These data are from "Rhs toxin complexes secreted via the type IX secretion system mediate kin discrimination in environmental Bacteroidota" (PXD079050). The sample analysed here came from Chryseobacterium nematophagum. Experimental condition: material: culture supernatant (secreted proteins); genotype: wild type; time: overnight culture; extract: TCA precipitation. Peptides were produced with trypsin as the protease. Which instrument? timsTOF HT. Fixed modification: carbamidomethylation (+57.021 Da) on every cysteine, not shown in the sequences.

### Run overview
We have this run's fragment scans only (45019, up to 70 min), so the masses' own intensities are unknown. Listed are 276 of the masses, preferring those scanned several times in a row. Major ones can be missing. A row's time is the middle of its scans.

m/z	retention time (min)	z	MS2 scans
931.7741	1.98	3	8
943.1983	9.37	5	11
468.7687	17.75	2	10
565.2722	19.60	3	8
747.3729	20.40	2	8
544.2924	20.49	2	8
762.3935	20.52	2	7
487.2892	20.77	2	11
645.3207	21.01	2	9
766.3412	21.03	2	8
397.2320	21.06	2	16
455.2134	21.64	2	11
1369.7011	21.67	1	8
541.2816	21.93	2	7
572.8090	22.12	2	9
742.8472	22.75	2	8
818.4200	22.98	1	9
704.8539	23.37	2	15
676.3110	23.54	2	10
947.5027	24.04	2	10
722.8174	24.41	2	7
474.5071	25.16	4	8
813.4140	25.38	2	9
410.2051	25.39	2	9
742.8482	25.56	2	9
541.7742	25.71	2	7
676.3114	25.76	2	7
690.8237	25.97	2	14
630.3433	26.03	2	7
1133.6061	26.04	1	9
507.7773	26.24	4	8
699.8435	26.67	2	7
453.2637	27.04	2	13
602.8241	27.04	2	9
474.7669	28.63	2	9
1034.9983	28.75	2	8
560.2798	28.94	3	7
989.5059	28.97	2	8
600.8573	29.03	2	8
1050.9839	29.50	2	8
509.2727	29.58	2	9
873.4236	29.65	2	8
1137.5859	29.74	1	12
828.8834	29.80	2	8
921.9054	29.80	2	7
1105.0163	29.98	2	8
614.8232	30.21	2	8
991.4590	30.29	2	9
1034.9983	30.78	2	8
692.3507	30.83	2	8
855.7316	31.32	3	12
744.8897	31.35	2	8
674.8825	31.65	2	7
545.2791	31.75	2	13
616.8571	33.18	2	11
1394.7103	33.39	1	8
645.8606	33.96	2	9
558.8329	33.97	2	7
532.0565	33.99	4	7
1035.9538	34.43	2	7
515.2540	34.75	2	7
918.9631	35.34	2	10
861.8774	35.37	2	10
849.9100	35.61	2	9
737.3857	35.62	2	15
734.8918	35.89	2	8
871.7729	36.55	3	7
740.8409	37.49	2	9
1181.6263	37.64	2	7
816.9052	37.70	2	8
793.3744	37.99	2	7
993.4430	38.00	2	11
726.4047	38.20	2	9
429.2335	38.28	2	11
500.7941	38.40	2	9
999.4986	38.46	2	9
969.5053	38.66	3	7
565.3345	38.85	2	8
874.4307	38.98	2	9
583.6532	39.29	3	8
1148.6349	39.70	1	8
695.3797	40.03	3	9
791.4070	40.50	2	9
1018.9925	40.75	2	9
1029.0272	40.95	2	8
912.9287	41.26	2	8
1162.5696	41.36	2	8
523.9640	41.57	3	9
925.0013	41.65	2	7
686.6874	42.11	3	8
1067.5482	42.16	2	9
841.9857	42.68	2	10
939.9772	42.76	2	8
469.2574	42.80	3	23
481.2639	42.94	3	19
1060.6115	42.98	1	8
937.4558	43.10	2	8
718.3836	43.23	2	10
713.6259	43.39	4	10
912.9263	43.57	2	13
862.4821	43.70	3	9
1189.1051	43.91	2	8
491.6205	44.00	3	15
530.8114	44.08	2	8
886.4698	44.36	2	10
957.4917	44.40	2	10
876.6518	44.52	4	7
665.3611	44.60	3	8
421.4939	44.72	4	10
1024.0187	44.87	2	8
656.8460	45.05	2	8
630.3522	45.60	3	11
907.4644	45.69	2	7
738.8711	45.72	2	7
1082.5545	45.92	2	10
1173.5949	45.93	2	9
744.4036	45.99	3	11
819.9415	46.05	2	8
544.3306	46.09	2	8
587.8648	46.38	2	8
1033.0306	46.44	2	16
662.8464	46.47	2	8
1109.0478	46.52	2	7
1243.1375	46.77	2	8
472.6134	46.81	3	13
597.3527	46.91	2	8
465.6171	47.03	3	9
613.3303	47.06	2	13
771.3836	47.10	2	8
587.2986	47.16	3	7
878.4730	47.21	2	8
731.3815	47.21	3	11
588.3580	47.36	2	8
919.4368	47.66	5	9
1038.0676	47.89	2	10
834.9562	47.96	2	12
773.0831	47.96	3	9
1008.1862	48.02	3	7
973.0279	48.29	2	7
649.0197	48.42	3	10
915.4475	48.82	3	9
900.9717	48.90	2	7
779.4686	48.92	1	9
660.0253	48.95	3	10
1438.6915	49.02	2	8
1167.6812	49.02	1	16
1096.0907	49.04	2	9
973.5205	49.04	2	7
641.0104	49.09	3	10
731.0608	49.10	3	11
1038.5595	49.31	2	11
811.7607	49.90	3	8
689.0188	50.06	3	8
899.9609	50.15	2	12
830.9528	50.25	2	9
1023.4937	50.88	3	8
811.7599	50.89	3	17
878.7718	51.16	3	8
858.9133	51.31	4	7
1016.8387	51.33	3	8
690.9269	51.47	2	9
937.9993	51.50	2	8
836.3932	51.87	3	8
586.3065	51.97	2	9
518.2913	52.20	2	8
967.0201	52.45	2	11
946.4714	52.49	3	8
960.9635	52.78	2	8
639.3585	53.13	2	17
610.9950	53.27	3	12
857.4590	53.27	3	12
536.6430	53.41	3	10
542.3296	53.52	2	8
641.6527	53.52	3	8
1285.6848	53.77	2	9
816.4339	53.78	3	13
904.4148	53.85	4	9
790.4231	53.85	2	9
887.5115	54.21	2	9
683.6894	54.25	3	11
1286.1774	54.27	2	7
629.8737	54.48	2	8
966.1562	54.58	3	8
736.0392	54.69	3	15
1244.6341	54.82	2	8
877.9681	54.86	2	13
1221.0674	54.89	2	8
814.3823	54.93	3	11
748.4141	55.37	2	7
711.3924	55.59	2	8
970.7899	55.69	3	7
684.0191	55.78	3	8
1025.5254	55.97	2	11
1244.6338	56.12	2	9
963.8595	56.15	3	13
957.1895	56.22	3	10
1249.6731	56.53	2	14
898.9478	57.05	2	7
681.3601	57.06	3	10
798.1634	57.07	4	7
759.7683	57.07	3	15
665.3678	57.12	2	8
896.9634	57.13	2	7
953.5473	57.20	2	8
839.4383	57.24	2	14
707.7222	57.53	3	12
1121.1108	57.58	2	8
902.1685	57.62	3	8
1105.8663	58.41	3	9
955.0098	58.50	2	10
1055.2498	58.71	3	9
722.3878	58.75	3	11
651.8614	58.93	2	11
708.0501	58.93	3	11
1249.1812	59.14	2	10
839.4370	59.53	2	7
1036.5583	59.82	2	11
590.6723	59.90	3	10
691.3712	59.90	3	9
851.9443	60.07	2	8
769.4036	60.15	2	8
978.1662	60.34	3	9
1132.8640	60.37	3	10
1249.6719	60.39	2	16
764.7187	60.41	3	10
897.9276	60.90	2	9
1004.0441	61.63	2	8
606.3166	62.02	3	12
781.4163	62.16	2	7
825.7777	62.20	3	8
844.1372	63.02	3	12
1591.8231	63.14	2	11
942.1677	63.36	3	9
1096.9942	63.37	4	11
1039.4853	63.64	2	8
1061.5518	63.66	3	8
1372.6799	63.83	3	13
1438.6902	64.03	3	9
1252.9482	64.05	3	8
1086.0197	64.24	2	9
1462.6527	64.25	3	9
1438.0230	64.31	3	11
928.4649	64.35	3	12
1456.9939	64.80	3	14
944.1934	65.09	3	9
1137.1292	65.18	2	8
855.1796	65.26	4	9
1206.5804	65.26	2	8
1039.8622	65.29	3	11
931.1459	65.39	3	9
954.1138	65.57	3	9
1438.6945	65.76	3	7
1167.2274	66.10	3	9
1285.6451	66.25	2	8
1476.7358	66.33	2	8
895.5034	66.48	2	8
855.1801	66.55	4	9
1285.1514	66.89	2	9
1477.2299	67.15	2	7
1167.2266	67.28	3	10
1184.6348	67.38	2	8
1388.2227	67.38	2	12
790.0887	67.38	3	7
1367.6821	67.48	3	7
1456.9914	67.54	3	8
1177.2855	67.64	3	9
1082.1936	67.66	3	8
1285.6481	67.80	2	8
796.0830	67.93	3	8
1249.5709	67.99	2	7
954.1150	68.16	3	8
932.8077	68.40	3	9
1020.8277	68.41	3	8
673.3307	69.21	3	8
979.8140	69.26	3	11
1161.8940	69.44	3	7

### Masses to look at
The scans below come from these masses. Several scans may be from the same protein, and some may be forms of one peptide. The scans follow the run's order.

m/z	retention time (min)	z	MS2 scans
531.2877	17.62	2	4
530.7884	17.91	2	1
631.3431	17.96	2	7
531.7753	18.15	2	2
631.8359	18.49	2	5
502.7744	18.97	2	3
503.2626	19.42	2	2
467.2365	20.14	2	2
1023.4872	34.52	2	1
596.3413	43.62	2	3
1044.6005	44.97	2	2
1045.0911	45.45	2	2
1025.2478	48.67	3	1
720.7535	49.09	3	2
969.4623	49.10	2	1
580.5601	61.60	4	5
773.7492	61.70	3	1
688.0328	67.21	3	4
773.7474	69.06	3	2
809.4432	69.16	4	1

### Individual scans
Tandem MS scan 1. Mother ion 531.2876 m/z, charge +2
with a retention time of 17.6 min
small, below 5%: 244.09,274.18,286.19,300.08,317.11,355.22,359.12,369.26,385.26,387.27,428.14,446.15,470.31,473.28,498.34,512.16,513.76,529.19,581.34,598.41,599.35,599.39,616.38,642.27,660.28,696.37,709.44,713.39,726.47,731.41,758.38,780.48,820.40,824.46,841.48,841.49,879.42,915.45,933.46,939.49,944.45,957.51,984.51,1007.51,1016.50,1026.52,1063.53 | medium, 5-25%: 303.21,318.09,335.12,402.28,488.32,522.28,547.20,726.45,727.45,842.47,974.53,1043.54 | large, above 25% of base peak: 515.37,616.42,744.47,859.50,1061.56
Candidates, best first:
- SN(+0.98)DQTIVRK (prob. 0.99)
Interpreted peaks:
| m/z | ion |
|---|---|
| 303.21 | y2 +RK |
| 402.28 | y3 +V |
| 515.37 | y4 +I |
| 616.42 | y5 +T |
| 744.47 | y6 +Q |
| 859.50 | y7 +D |
| 974.53 | y8 +N(+0.98) |
| 318.09 | b3 +SN(+0.98)D |
| 446.15 | b4 +Q |
| 547.20 | b5 +T |
| 660.28 | b6 +I |
| 915.45 | b8 +VR |
| 286.19 | y2-NH3 |
| 385.26 | y3-NH3 |
| 498.34 | y4-NH3 |
| 598.41 | y5-H2O |
| 599.39 | y5-NH3 |
| 726.47 | y6-H2O |
| 727.45 | y6-NH3 |
| 841.49 | y7-H2O |
| 842.47 | y7-NH3 |
| 957.51 | y8-NH3 |
| 300.08 | b3-H2O |
| 428.14 | b4-H2O |
| 529.19 | b5-H2O |
| 642.27 | b6-H2O |
| 522.28 | p-H2O++ |
| 1061.56 | p |
| 244.09 | internal DQ |
| 359.12 | internal N(+0.98)DQ |
| 369.26 | internal IVR |
| 470.31 | internal TIVR |

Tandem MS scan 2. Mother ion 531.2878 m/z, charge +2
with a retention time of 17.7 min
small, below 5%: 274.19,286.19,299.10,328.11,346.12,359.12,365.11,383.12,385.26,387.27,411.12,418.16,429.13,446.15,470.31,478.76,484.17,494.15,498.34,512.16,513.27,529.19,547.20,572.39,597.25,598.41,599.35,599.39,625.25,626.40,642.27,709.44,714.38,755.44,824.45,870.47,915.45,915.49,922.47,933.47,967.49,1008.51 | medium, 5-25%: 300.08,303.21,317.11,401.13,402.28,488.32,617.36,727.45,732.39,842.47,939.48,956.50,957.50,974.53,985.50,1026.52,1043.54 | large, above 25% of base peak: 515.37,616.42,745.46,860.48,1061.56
Same precursor as scan 1 and at about the same time. A modification may sit on another residue here, which would move the fragments between the two sites. Shared peaks include scan 1's b4, b5, b8, y2, y3, y4, y5 and y8.
Candidates, best first:
- SNDQ(+0.98)TIVRK (prob. 0.99)
Interpreted peaks:
| m/z | ion |
|---|---|
| 303.21 | y2 +RK |
| 402.28 | y3 +V |
| 515.37 | y4 +I |
| 616.42 | y5 +T |
| 745.46 | y6 +Q(+0.98) |
| 860.48 | y7 +D |
| 974.53 | y8 +N |
| 317.11 | b3 +SND |
| 446.15 | b4 +Q(+0.98) |
| 547.20 | b5 +T |
| 915.45 | b8 +IVR |
| 286.19 | y2-NH3 |
| 385.26 | y3-NH3 |
| 498.34 | y4-NH3 |
| 598.41 | y5-H2O |
| 599.39 | y5-NH3 |
| 727.45 | y6-H2O |
| 842.47 | y7-H2O |
| 957.50 | y8-NH3 |
| 299.10 | b3-H2O |
| 300.08 | b3-NH3 |
| 429.13 | b4-NH3 |
| 529.19 | b5-H2O |
| 642.27 | b6-H2O |
| 418.16 | a4 |
| 1061.56 | p |
| 328.11 | internal DQ(+0.98)T-H2O |
| 346.12 | internal DQ(+0.98)T |
| 359.12 | internal NDQ(+0.98) |
| 470.31 | internal TIVR |

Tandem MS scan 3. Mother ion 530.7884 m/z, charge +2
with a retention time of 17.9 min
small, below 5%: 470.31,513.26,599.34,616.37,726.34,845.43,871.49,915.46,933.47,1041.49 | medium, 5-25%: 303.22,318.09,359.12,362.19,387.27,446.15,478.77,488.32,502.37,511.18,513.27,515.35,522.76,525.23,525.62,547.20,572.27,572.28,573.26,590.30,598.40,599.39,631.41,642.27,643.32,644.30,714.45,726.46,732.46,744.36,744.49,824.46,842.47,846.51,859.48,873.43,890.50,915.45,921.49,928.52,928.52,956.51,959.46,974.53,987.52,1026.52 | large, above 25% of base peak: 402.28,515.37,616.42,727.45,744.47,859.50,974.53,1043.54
Compared with scan 1, this peptide measures about 1.00 Da lighter. The peaks in common include that scan's y2, y3, y4, y5, y6 and y7.
Candidates, best first:
- SNDQTIVRK (prob. 0.99)
Interpreted peaks:
| m/z | ion |
|---|---|
| 303.22 | y2 +RK |
| 402.28 | y3 +V |
| 515.37 | y4 +I |
| 616.42 | y5 +T |
| 744.47 | y6 +Q |
| 859.50 | y7 +D |
| 598.40 | y5-H2O |
| 599.39 | y5-NH3 |
| 726.46 | y6-H2O |
| 727.45 | y6-NH3 |
| 842.47 | y7-NH3 |
| 478.77 | y8-NH3++ |
| 642.27 | b6-NH3 |
| 470.31 | internal TIVR |

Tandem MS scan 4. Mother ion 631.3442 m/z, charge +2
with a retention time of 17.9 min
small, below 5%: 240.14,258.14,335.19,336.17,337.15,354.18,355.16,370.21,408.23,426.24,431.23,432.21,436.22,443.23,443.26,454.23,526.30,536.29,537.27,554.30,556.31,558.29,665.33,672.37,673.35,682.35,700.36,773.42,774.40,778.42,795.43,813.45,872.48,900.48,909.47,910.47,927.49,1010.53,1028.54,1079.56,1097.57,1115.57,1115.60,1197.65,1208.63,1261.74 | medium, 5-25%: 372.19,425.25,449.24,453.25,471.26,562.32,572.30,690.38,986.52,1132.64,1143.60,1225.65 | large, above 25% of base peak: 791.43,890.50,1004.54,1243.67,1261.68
Candidates, best first:
- EKNVTQINTSK (prob. 0.99)
Interpreted peaks:
| m/z | ion |
|---|---|
| 335.19 | y3 +TSK |
| 449.24 | y4 +N |
| 562.32 | y5 +I |
| 690.38 | y6 +Q |
| 791.43 | y7 +T |
| 890.50 | y8 +V |
| 1004.54 | y9 +N |
| 1132.64 | y10 +K |
| 258.14 | b2 +EK |
| 372.19 | b3 +N |
| 471.26 | b4 +V |
| 572.30 | b5 +T |
| 700.36 | b6 +Q |
| 813.45 | b7 +I |
| 927.49 | b8 +N |
| 1028.54 | b9 +T |
| 1115.57 | b10 +S |
| 558.29 | b10++ |
| 431.23 | y4-H2O |
| 432.21 | y4-NH3 |
| 672.37 | y6-H2O |
| 673.35 | y6-NH3 |
| 773.42 | y7-H2O |
| 774.40 | y7-NH3 |
| 872.48 | y8-H2O |
| 1115.60 | y10-NH3 |
| 240.14 | b2-H2O |
| 354.18 | b3-H2O |
| 355.16 | b3-NH3 |
| 453.25 | b4-H2O |
| 454.23 | b4-NH3 |
| 554.30 | b5-H2O |
| 682.35 | b6-H2O |
| 795.43 | b7-H2O |
| 909.47 | b8-H2O |
| 910.47 | b8-NH3 |
| 1010.53 | b9-H2O |
| 1097.57 | b10-H2O |
| 443.26 | a4 |
| 1261.68 | p |
| 443.23 | internal NVTQ |

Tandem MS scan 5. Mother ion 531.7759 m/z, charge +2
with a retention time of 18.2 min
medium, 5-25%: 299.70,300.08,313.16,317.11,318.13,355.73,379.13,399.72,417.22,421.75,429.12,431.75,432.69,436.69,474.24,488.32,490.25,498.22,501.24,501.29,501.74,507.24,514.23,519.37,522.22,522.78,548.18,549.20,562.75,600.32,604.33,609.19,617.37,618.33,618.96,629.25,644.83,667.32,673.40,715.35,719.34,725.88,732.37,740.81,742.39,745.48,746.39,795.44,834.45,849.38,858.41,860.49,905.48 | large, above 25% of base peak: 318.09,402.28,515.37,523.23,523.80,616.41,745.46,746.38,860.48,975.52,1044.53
Against scan 2, this peptide measures about 0.98 Da heavier. Shared peaks include that scan's y3, y4, y5, y6 and y7. Shifted by that mass: that scan's b3 to 318.09, b5 to 548.18, y8 to 975.52.
Candidates, best first:
- SN(+0.98)DQ(+0.98)TIVRK (prob. 0.98)
Interpreted peaks:
| m/z | ion |
|---|---|
| 402.28 | y3 +VRK |
| 515.37 | y4 +I |
| 616.41 | y5 +T |
| 745.46 | y6 +Q(+0.98) |
| 860.48 | y7 +D |
| 975.52 | y8 +N(+0.98) |
| 318.09 | b3 +SN(+0.98)D |
| 548.18 | b5 +Q(+0.98)T |
| 299.70 | y5-H2O++ |
| 421.75 | y7-H2O++ |
| 429.12 | b4-H2O |

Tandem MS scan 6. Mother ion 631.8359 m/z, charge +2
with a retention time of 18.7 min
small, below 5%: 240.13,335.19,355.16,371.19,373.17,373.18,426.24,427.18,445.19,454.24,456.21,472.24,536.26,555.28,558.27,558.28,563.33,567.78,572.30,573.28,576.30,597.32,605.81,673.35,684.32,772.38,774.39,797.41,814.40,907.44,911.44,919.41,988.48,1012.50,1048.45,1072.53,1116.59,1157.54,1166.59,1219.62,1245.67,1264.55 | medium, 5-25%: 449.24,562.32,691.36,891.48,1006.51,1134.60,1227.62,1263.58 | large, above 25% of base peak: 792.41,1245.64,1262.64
Against scan 4, the neutral mass is about 0.98 Da heavier. The peaks in common include that scan's y3, y4 and y5. Moved by the same mass: that scan's y6 to 691.36, y7 to 792.41, y8 to 891.48.
Candidates, best first:
- EKNVTQ(+0.98)INTSK (prob. 0.95)
Interpreted peaks:
| m/z | ion |
|---|---|
| 335.19 | y3 +TSK |
| 449.24 | y4 +N |
| 562.32 | y5 +I |
| 691.36 | y6 +Q(+0.98) |
| 792.41 | y7 +T |
| 891.48 | y8 +V |
| 673.35 | y6-H2O |
| 774.39 | y7-H2O |
| 1116.59 | y10-NH3 |
| 240.13 | b2-H2O |
| 355.16 | b3-NH3 |
| 555.28 | b5-NH3 |
| 684.32 | b6-NH3 |
| 797.41 | b7-NH3 |
| 911.44 | b8-NH3 |
| 1012.50 | b9-NH3 |

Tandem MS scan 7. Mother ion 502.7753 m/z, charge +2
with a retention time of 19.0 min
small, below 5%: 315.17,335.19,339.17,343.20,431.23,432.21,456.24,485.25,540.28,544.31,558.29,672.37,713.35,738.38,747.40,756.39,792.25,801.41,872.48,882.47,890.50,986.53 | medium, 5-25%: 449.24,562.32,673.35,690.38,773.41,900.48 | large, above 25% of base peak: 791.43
Against scan 4, the neutral mass is about 257.14 Da lighter. Shared peaks include scan 4's y3, y4, y5, y6, y7 and y8. Moved by the same mass: scan 4's b5 to 315.17 (b3 here).
Candidates, best first:
- NVTQINTSK (prob. 0.99)
Interpreted peaks:
| m/z | ion |
|---|---|
| 335.19 | y3 +TSK |
| 449.24 | y4 +N |
| 562.32 | y5 +I |
| 690.38 | y6 +Q |
| 791.43 | y7 +T |
| 890.50 | y8 +V |
| 315.17 | b3 +NVT |
| 431.23 | y4-H2O |
| 432.21 | y4-NH3 |
| 544.31 | y5-H2O |
| 672.37 | y6-H2O |
| 673.35 | y6-NH3 |
| 872.48 | y8-H2O |
| 343.20 | internal TQI |

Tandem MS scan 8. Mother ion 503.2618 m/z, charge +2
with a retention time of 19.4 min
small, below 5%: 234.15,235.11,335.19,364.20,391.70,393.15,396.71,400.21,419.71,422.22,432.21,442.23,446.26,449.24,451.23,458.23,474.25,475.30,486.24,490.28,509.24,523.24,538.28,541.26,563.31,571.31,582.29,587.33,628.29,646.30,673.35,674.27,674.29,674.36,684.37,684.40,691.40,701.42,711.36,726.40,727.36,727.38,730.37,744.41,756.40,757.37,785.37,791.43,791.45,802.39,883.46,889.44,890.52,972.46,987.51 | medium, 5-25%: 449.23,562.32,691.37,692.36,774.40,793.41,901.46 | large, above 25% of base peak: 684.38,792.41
Compared with scan 7, the neutral mass is about 0.97 Da heavier. Recurring here: that scan's y3, y4 and y5. Shifted by that mass: scan 7's y6 to 691.37, y7 to 792.41.
Candidates, best first:
- NVTQ(+0.98)INTSK (prob. 0.99)
Interpreted peaks:
| m/z | ion |
|---|---|
| 234.15 | y2 +SK |
| 335.19 | y3 +T |
| 449.23 | y4 +N |
| 562.32 | y5 +I |
| 691.37 | y6 +Q(+0.98) |
| 792.41 | y7 +T |
| 396.71 | y7++ |
| 432.21 | y4-NH3 |
| 673.35 | y6-H2O |
| 774.40 | y7-H2O |
| 458.23 | internal TQ(+0.98)IN |

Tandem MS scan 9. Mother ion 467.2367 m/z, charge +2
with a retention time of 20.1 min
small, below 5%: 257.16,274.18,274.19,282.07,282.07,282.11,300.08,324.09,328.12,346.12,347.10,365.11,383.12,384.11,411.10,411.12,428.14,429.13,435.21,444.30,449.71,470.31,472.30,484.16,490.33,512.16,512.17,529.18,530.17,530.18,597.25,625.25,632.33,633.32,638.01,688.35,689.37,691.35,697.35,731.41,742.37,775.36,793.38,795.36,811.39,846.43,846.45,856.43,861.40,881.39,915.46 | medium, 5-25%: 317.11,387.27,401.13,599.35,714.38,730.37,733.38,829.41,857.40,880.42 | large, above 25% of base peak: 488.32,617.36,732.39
Relative to scan 1, the neutral mass is about 128.10 Da lighter. Moved by the same mass: scan 1's y4 to 387.27 (y3 here), y5 to 488.32 (y4 here), y8 to 846.43 (y7 here).
Candidates, best first:
- SNDQ(+0.98)TIVR (prob. 0.99)
Interpreted peaks:
| m/z | ion |
|---|---|
| 274.19 | y2 +VR |
| 387.27 | y3 +I |
| 488.32 | y4 +T |
| 617.36 | y5 +Q(+0.98) |
| 732.39 | y6 +D |
| 846.43 | y7 +N |
| 317.11 | b3 +SND |
| 257.16 | y2-NH3 |
| 470.31 | y4-H2O |
| 599.35 | y5-H2O |
| 714.38 | y6-H2O |
| 829.41 | y7-NH3 |
| 300.08 | b3-NH3 |
| 428.14 | b4-H2O |
| 429.13 | b4-NH3 |
| 529.18 | b5-H2O |
| 530.17 | b5-NH3 |
| 346.12 | internal DQ(+0.98)T |

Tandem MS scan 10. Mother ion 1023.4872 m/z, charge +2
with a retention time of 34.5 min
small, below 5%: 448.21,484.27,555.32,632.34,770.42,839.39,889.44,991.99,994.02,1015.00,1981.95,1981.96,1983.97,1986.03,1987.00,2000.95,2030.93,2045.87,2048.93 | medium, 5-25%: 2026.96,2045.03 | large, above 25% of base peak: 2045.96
Candidates, best first:
- LEAAVAQSEQ(+0.98)Q(+0.98)GEAALSDAR (prob. 0.20)
- LEAAVAQSEQ(+0.98)QGEAALSDAR at M+1 (prob. 0.20)
- LEAAVAQSEQQ(+0.98)GEAALSDAR at M+1 (prob. 0.20)
- LEAAVAQ(+0.98)SEQ(+0.98)QGEAALSDAR (prob. 0.15)
- anything else (prob. 0.25)
Interpreted peaks, assuming the first:
| m/z | ion |
|---|---|
| 448.21 | y4 |
| 632.34 | y6 +AL |
| 889.44 | y9 +GEA |
| 484.27 | b5 |
| 555.32 | b6 +A |
| 2045.96 | p |

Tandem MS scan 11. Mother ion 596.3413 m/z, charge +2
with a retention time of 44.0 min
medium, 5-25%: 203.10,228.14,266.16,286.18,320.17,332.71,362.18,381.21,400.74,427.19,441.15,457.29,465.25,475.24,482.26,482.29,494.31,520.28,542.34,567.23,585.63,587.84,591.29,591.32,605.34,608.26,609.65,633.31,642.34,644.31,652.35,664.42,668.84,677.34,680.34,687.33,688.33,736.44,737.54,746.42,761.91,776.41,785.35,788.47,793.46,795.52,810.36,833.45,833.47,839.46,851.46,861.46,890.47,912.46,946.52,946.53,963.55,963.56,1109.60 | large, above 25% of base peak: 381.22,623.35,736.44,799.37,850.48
Candidates, best first:
- DLLNIELPHK (prob. 0.99)
Interpreted peaks:
| m/z | ion |
|---|---|
| 381.22 | y3 +PHK |
| 494.31 | y4 +L |
| 623.35 | y5 +E |
| 736.44 | y6 +I |
| 850.48 | y7 +N |
| 963.56 | y8 +L |
| 482.29 | y8++ |
| 605.34 | y5-H2O |
| 833.45 | y7-NH3 |
| 946.53 | y8-NH3 |
| 587.84 | p-NH3++ |

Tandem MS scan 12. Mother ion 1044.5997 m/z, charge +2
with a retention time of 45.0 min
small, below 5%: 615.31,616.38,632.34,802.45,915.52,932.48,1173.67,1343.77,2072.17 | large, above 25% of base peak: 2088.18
Candidates, best first:
- LINGAYIGILKSNDQTIVR (prob. 0.90)
Interpreted peaks:
| m/z | ion |
|---|---|
| 616.38 | y5 |
| 932.48 | y8 +SND |
| 1173.67 | y10 +LK |
| 1343.77 | y12 +GI |
| 632.34 | b6 |
| 802.45 | b8 +IG |
| 915.52 | b9 +I |
| 615.31 | b6-NH3 |
| 2088.18 | p |

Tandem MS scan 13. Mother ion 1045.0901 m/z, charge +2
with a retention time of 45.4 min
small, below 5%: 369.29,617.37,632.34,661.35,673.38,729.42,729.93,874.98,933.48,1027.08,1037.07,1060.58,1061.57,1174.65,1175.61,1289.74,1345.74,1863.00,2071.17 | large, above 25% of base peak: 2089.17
Compared with scan 12, the neutral mass is about 0.98 Da heavier. The peaks in common include scan 12's b6. Shifted by that mass: that scan's y5 to 617.37, y10 to 1174.65.
Candidates, best first:
- LINGAYIGILKSNDQ(+0.98)TIVR (prob. 0.85)
- anything else (prob. 0.15)
Interpreted peaks:
| m/z | ion |
|---|---|
| 617.37 | y5 |
| 933.48 | y8 +SND |
| 1061.57 | y9 +K |
| 1174.65 | y10 +L |
| 729.42 | y13++ +IGI |
| 874.98 | y16++ +GAY |
| 1863.00 | y17 +N |
| 632.34 | b6 |
| 2089.17 | p |

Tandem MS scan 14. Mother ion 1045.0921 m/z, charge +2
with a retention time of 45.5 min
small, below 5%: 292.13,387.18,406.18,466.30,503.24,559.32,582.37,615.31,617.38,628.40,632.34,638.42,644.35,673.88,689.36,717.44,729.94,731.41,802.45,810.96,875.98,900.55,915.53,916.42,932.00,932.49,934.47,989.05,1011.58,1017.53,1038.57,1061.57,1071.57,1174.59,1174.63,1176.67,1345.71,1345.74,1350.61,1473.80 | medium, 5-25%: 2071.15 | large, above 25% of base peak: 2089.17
Same precursor as scan 13 and at about the same time. A modification may sit on another residue here, which would move the fragments between the two sites. Recurring here: that scan's b6, y9 and y10.
Candidates, best first:
- LINGAYIGILKSN(+0.98)DQTIVR (prob. 0.80)
- anything else (prob. 0.20)
Interpreted peaks:
| m/z | ion |
|---|---|
| 731.41 | y6 |
| 1061.57 | y9 +KSN(+0.98) |
| 1174.63 | y10 +L |
| 810.96 | y14++ |
| 932.00 | y17++ +NGA |
| 632.34 | b6 |
| 802.45 | b8 +IG |
| 915.53 | b9 +I |
| 1473.80 | b14 |
| 916.42 | y8-NH3 |
| 615.31 | b6-NH3 |
| 1011.58 | b10-NH3 |
| 2089.17 | p |

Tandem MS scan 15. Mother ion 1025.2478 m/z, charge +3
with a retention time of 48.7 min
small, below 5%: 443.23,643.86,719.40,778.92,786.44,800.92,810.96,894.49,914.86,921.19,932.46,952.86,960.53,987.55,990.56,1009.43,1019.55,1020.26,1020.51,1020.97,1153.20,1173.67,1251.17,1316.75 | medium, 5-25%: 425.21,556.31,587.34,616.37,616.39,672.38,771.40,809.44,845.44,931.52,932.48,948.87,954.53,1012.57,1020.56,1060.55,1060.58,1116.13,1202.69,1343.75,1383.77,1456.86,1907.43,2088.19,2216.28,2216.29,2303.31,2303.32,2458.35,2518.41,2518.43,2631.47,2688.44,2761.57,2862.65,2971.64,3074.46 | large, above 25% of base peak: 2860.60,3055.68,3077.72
Against scan 12, the neutral mass is about 985.54 Da heavier. The peaks in common include that scan's y5, y8, y10 and y12.
Candidates, best first:
- NVTQINTSKLINGAYIGILKSNDQTIVR (prob. 0.99)
Interpreted peaks:
| m/z | ion |
|---|---|
| 616.37 | y5 |
| 845.44 | y7 +ND |
| 932.48 | y8 +S |
| 1060.58 | y9 +K |
| 1173.67 | y10 +L |
| 587.34 | y10++ |
| 643.86 | y11++ +I |
| 1343.75 | y12 +G |
| 672.38 | y12++ |
| 1456.86 | y13 +I |
| 931.52 | y17++ |
| 2088.19 | y19 +LI |
| 2216.28 | y20 +K |
| 2303.31 | y21 +S |
| 1202.69 | y22++ +T |
| 2518.41 | y23 +N |
| 2631.47 | y24 +I |
| 2860.60 | y26 +TQ |
| 443.23 | b4 |
| 556.31 | b5 +I |
| 771.40 | b7 +NT |
| 1383.77 | b13 |
| 809.44 | b15++ +AY |
| 894.49 | b17++ +IG |
| 2458.35 | b23 |
| 1251.17 | y23-NH3++ |
| 425.21 | b4-H2O |
| 719.40 | b14-NH3++ |
| 800.92 | b15-NH3++ |
| 1019.55 | p-NH3+++ |

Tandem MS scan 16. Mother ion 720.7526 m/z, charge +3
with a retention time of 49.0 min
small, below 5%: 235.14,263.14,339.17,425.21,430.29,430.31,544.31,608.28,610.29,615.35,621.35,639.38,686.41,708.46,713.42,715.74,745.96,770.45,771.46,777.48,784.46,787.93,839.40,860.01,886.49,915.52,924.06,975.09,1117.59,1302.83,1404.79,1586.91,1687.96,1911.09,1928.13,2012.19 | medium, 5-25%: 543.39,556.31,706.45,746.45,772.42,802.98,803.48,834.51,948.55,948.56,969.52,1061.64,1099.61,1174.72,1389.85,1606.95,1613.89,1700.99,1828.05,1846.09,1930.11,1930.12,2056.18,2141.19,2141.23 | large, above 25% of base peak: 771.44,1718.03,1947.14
Relative to scan 15, the neutral mass is about 913.49 Da lighter. Shared peaks include that scan's b5. Moved by the same mass, divided by the ion's charge: scan 15's y19 to 1174.72 (y11 here), y21 to 1389.85 (y13 here), y22++ to 745.96 (y14++ here), y26 to 1947.14 (y18 here).
Candidates, best first:
- NVTQINTSKLINGAYIGILK (prob. 0.99)
Interpreted peaks:
| m/z | ion |
|---|---|
| 430.31 | y4 |
| 543.39 | y5 +I |
| 706.45 | y6 +Y |
| 777.48 | y7 +A |
| 834.51 | y8 +G |
| 948.55 | y9 +N |
| 1061.64 | y10 +I |
| 1174.72 | y11 +L |
| 1302.83 | y12 +K |
| 1389.85 | y13 +S |
| 745.96 | y14++ +T |
| 802.98 | y15++ +N |
| 1718.03 | y16 +I |
| 1846.09 | y17 +Q |
| 1947.14 | y18 +T |
| 556.31 | b5 |
| 1099.61 | b10 |
| 686.41 | y13-H2O++ |
| 1586.91 | y15-H2O |
| 1700.99 | y16-NH3 |
| 1828.05 | y17-H2O |
| 1930.11 | y18-NH3 |
| 425.21 | b4-H2O |
| 969.52 | b9-NH3 |
| 803.48 | y15++ M+1 |

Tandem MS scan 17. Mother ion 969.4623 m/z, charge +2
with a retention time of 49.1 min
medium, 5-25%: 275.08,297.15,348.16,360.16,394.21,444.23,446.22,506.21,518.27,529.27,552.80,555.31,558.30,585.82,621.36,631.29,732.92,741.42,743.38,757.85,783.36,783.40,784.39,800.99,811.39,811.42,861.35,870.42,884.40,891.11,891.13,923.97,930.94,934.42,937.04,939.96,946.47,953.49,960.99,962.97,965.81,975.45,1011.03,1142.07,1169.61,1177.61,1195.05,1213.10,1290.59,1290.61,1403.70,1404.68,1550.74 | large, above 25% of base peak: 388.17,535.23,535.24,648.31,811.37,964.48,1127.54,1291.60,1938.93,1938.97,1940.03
Candidates, best first:
- NCLFIYYPDQNYLSK (prob. 0.90)
Interpreted peaks:
| m/z | ion |
|---|---|
| 964.48 | y8 |
| 1127.54 | y9 +Y |
| 1290.61 | y10 +Y |
| 1403.70 | y11 +I |
| 1550.74 | y12 +F |
| 275.08 | b2 +NC |
| 388.17 | b3 +L |
| 535.23 | b4 +F |
| 648.31 | b5 +I |
| 811.39 | b6 +Y |
| 946.47 | y8-H2O |
| 631.29 | b5-NH3 |

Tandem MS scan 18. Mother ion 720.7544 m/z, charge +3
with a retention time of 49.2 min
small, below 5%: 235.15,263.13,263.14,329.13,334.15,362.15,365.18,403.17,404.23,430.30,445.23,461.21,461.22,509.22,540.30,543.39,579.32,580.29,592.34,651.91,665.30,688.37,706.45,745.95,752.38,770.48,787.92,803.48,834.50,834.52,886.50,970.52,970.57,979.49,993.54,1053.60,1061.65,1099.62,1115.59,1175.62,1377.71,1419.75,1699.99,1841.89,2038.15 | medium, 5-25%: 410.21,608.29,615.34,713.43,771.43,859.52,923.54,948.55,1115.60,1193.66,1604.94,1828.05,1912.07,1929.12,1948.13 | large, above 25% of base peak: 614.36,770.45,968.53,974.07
Same precursor as scan 16 and at about the same time. The peaks in common include that scan's b10, y4, y5, y6, y8, y9, y10 and y14++.
Candidates, best first:
- NVTQINTSKLINGAYIGILK (prob. 0.99)
Interpreted peaks:
| m/z | ion |
|---|---|
| 430.30 | y4 |
| 543.39 | y5 +I |
| 706.45 | y6 +Y |
| 834.52 | y8 +GA |
| 948.55 | y9 +N |
| 1061.65 | y10 +I |
| 651.91 | y12++ +KL |
| 745.95 | y14++ +TS |
| 1604.94 | y15 +N |
| 859.52 | y16++ +I |
| 923.54 | y17++ +Q |
| 974.07 | y18++ +T |
| 1099.62 | b10 |
| 1699.99 | y16-H2O |
| 1828.05 | y17-H2O |
| 1929.12 | y18-H2O |
| 968.53 | b9-H2O |

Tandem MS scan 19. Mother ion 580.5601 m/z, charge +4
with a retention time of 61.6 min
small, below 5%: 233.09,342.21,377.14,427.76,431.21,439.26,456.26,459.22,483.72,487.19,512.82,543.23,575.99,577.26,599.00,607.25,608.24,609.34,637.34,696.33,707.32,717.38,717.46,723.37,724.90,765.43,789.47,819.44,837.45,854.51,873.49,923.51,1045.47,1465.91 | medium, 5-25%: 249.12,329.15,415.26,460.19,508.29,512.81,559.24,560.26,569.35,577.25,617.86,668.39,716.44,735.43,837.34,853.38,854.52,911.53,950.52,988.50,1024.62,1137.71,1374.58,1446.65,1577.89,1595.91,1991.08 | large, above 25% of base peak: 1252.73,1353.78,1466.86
Candidates, best first:
- VNDFTFEITDLLGHSLIKEK (prob. 0.99)
Interpreted peaks:
| m/z | ion |
|---|---|
| 717.46 | y6 |
| 854.51 | y7 +H |
| 427.76 | y7++ |
| 911.53 | y8 +G |
| 456.26 | y8++ |
| 1024.62 | y9 +L |
| 512.81 | y9++ |
| 342.21 | y9+++ |
| 1137.71 | y10 +L |
| 569.35 | y10++ |
| 1252.73 | y11 +D |
| 1353.78 | y12 +T |
| 1466.86 | y13 +I |
| 1595.91 | y14 +E |
| 1991.08 | y17 +FTF |
| 329.15 | b3 +VND |
| 577.26 | b5 +FT |
| 853.38 | b7 +FE |
| 617.86 | y11-H2O++ |
| 668.39 | y12-H2O++ |
| 1577.89 | y14-H2O |
| 249.12 | internal FT |

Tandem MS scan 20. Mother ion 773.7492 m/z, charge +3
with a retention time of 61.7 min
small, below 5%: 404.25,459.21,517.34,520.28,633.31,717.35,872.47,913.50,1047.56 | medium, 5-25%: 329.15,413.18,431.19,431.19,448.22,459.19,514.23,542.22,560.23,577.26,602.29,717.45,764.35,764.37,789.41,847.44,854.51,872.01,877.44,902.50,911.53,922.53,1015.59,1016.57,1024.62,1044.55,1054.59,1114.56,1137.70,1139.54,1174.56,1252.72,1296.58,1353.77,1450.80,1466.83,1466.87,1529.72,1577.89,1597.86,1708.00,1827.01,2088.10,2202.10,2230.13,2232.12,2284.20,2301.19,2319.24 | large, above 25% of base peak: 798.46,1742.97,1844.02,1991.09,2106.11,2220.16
Same neutral mass as scan 19, at another charge and at about the same time. Recurring here: scan 19's y7, y8, y9, y10, y11, y12, y13 and y17.
Candidates, best first:
- VNDFTFEITDLLGHSLIKEK (prob. 0.99)
Interpreted peaks:
| m/z | ion |
|---|---|
| 404.25 | y3 +KEK |
| 517.34 | y4 +I |
| 717.45 | y6 +SL |
| 854.51 | y7 +H |
| 911.53 | y8 +G |
| 1024.62 | y9 +L |
| 1137.70 | y10 +L |
| 1252.72 | y11 +D |
| 1353.77 | y12 +T |
| 1466.87 | y13 +I |
| 798.46 | y14++ +E |
| 1742.97 | y15 +F |
| 1844.02 | y16 +T |
| 1991.09 | y17 +F |
| 2106.11 | y18 +D |
| 2220.16 | y19 +N |
| 329.15 | b3 +VND |
| 577.26 | b5 +FT |
| 1577.89 | y14-H2O |
| 913.50 | y16-H2O++ |
| 2088.10 | y18-H2O |
| 1044.55 | y18-H2O++ |
| 459.19 | b4-NH3 |
| 2319.24 | p |
| 459.21 | internal EITD |

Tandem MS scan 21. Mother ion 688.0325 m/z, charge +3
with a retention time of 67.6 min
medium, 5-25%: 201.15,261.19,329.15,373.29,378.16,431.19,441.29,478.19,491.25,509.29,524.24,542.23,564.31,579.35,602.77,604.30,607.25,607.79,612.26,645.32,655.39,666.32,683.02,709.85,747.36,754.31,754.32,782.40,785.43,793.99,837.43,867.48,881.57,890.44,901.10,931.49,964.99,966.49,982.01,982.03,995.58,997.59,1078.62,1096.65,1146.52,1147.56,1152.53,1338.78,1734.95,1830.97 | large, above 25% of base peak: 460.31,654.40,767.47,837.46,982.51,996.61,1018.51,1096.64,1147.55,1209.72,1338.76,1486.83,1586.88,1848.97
Against scan 19, this peptide measures about 257.14 Da lighter. Shared peaks include scan 19's b3. Moved by the same mass: scan 19's y6 to 460.31 (y4 here), y8 to 654.40 (y6 here), y9 to 767.47 (y7 here), y11 to 995.58 (y9 here), y12 to 1096.64 (y10 here).
Candidates, best first:
- VNDFTFEITDLLGHSLIK (prob. 0.99)
Interpreted peaks:
| m/z | ion |
|---|---|
| 373.29 | y3 +LIK |
| 460.31 | y4 +S |
| 654.40 | y6 +GH |
| 767.47 | y7 +L |
| 995.58 | y9 +DL |
| 1096.64 | y10 +T |
| 1209.72 | y11 +I |
| 1338.76 | y12 +E |
| 1586.88 | y14 +TF |
| 867.48 | y15++ +F |
| 1848.97 | y16 +D |
| 982.01 | y17++ +N |
| 329.15 | b3 +VND |
| 579.35 | y5-H2O |
| 1078.62 | y10-H2O |
| 785.43 | y14-NH3++ |
| 1830.97 | y16-H2O |
| 478.19 | internal NDFT |
| 491.25 | internal TFEI |

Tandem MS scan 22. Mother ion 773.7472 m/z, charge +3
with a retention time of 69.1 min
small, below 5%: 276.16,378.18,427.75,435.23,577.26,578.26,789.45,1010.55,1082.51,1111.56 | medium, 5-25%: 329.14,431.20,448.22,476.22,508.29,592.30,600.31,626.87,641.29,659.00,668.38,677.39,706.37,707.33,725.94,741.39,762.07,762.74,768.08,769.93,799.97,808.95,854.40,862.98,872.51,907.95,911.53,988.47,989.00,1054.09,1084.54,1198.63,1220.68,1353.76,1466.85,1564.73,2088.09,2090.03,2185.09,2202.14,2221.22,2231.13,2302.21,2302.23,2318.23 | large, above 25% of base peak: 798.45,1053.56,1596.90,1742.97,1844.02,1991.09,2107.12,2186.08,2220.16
Same precursor as scan 20, but 7 min later. The peaks in common include scan 20's y8, y12, y13, y14++, y15, y16, y17 and y19.
Candidates, best first:
- VNDFTFEITDLLGHSLIKEK (prob. 0.99)
Interpreted peaks:
| m/z | ion |
|---|---|
| 276.16 | y2 +EK |
| 427.75 | y7++ |
| 911.53 | y8 +G |
| 626.87 | y11++ +DLL |
| 1353.76 | y12 +T |
| 677.39 | y12++ |
| 1466.85 | y13 +I |
| 798.45 | y14++ +E |
| 1742.97 | y15 +F |
| 1844.02 | y16 +T |
| 1991.09 | y17 +F |
| 1053.56 | y18++ +D |
| 2220.16 | y19 +N |
| 329.14 | b3 +VND |
| 476.22 | b4 +F |
| 577.26 | b5 +T |
| 668.38 | y12-H2O++ |
| 789.45 | y14-H2O++ |
| 862.98 | y15-H2O++ |
| 2088.09 | y18-H2O |
| 2202.14 | y19-H2O |
| 448.22 | a4 |
| 768.08 | p-NH3+++ |

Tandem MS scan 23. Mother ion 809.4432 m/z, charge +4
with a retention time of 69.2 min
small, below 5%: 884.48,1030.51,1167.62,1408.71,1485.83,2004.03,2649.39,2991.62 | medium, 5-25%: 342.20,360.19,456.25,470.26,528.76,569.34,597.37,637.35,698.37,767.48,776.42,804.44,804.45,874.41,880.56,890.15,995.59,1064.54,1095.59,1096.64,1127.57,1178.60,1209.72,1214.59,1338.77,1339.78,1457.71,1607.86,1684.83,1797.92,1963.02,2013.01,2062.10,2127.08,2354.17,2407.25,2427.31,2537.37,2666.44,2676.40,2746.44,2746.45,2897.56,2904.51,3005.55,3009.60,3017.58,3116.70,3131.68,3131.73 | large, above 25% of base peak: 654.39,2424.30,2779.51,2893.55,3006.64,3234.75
Relative to scan 21, this peptide measures about 1172.67 Da heavier. The peaks in common include scan 21's y6, y7, y9, y10, y11 and y12.
Candidates, best first:
- DLLNIELPHKVNDFTFEITDLLGHSLIK (prob. 0.99)
Interpreted peaks:
| m/z | ion |
|---|---|
| 597.37 | y5 |
| 654.39 | y6 +G |
| 767.48 | y7 +L |
| 880.56 | y8 +L |
| 995.59 | y9 +D |
| 1096.64 | y10 +T |
| 1209.72 | y11 +I |
| 1338.77 | y12 +E |
| 1485.83 | y13 +F |
| 1963.02 | y17 |
| 2062.10 | y18 +V |
| 1095.59 | y19++ +K |
| 776.42 | y20+++ +H |
| 2424.30 | y21 +P |
| 2537.37 | y22 +L |
| 2666.44 | y23 +E |
| 2779.51 | y24 +I |
| 2893.55 | y25 +N |
| 3006.64 | y26 +L |
| 342.20 | b3 +DLL |
| 456.25 | b4 +N |
| 569.34 | b5 +I |
| 698.37 | b6 +E |
| 2407.25 | y21-NH3 |
| 2649.39 | y23-NH3 |
| 3234.75 | p |
| 470.26 | internal LNIE |
| 1339.78 | y12 M+1 |

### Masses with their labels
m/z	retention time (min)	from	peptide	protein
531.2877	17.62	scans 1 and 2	SNDQ(+0.98)TIVRK	T9SS C-terminal target domain-containing protein (A0A3M7LF37)
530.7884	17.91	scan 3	SNDQTIVRK	T9SS C-terminal target domain-containing protein (A0A3M7LF37)
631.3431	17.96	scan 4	EKNVTQINTSK	T9SS C-terminal target domain-containing protein (A0A3M7LF37)
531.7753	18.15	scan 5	SN(+0.98)DQ(+0.98)TIVRK	T9SS C-terminal target domain-containing protein (A0A3M7LF37)
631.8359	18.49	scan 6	EKNVTQ(+0.98)INTSK	T9SS C-terminal target domain-containing protein (A0A3M7LF37)
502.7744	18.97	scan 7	NVTQINTSK	T9SS C-terminal target domain-containing protein (A0A3M7LF37)
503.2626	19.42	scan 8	NVTQ(+0.98)INTSK	T9SS C-terminal target domain-containing protein (A0A3M7LF37)
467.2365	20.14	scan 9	SNDQ(+0.98)TIVR	T9SS C-terminal target domain-containing protein (A0A3M7LF37)
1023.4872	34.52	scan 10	LEAAVAQSEQ(+0.98)Q(+0.98)GEAALSDAR (only a guess)	-
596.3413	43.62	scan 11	DLLNIELPHK	T9SS C-terminal target domain-containing protein (A0A3M7LF37)
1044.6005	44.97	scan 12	LINGAYIGILKSNDQTIVR	T9SS C-terminal target domain-containing protein (A0A3M7LF37)
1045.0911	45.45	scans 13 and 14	LINGAYIGILKSNDQ(+0.98)TIVR	T9SS C-terminal target domain-containing protein (A0A3M7LF37)
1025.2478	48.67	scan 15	NVTQINTSKLINGAYIGILKSNDQTIVR	T9SS C-terminal target domain-containing protein (A0A3M7LF37)
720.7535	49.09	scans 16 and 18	NVTQINTSKLINGAYIGILK	T9SS C-terminal target domain-containing protein (A0A3M7LF37)
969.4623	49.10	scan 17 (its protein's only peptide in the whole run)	NCLFIYYPDQNYLSK	Murein L,D-transpeptidase catalytic domain family protein (A0A3M7LFR1) (rests on one peptide)
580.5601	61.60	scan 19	VNDFTFEITDLLGHSLIKEK	T9SS C-terminal target domain-containing protein (A0A3M7LF37)
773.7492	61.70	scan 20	VNDFTFEITDLLGHSLIKEK	T9SS C-terminal target domain-containing protein (A0A3M7LF37)
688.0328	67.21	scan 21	VNDFTFEITDLLGHSLIK	T9SS C-terminal target domain-containing protein (A0A3M7LF37)
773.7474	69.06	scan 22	VNDFTFEITDLLGHSLIKEK	T9SS C-terminal target domain-containing protein (A0A3M7LF37)
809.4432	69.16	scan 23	DLLNIELPHKVNDFTFEITDLLGHSLIK	T9SS C-terminal target domain-containing protein (A0A3M7LF37)

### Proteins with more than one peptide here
- Scans 1, 2, 3, 4, 5, 6, 7, 8, 9, 11, 12, 13, 15, 16, 18, 19, 20, 21, 22 and 23: 11 peptides of T9SS C-terminal target domain-containing protein (D1632_10965, A0A3M7LF37). These scans cover residues 330-388 of its 393 residues. Scan 14 may belong here too.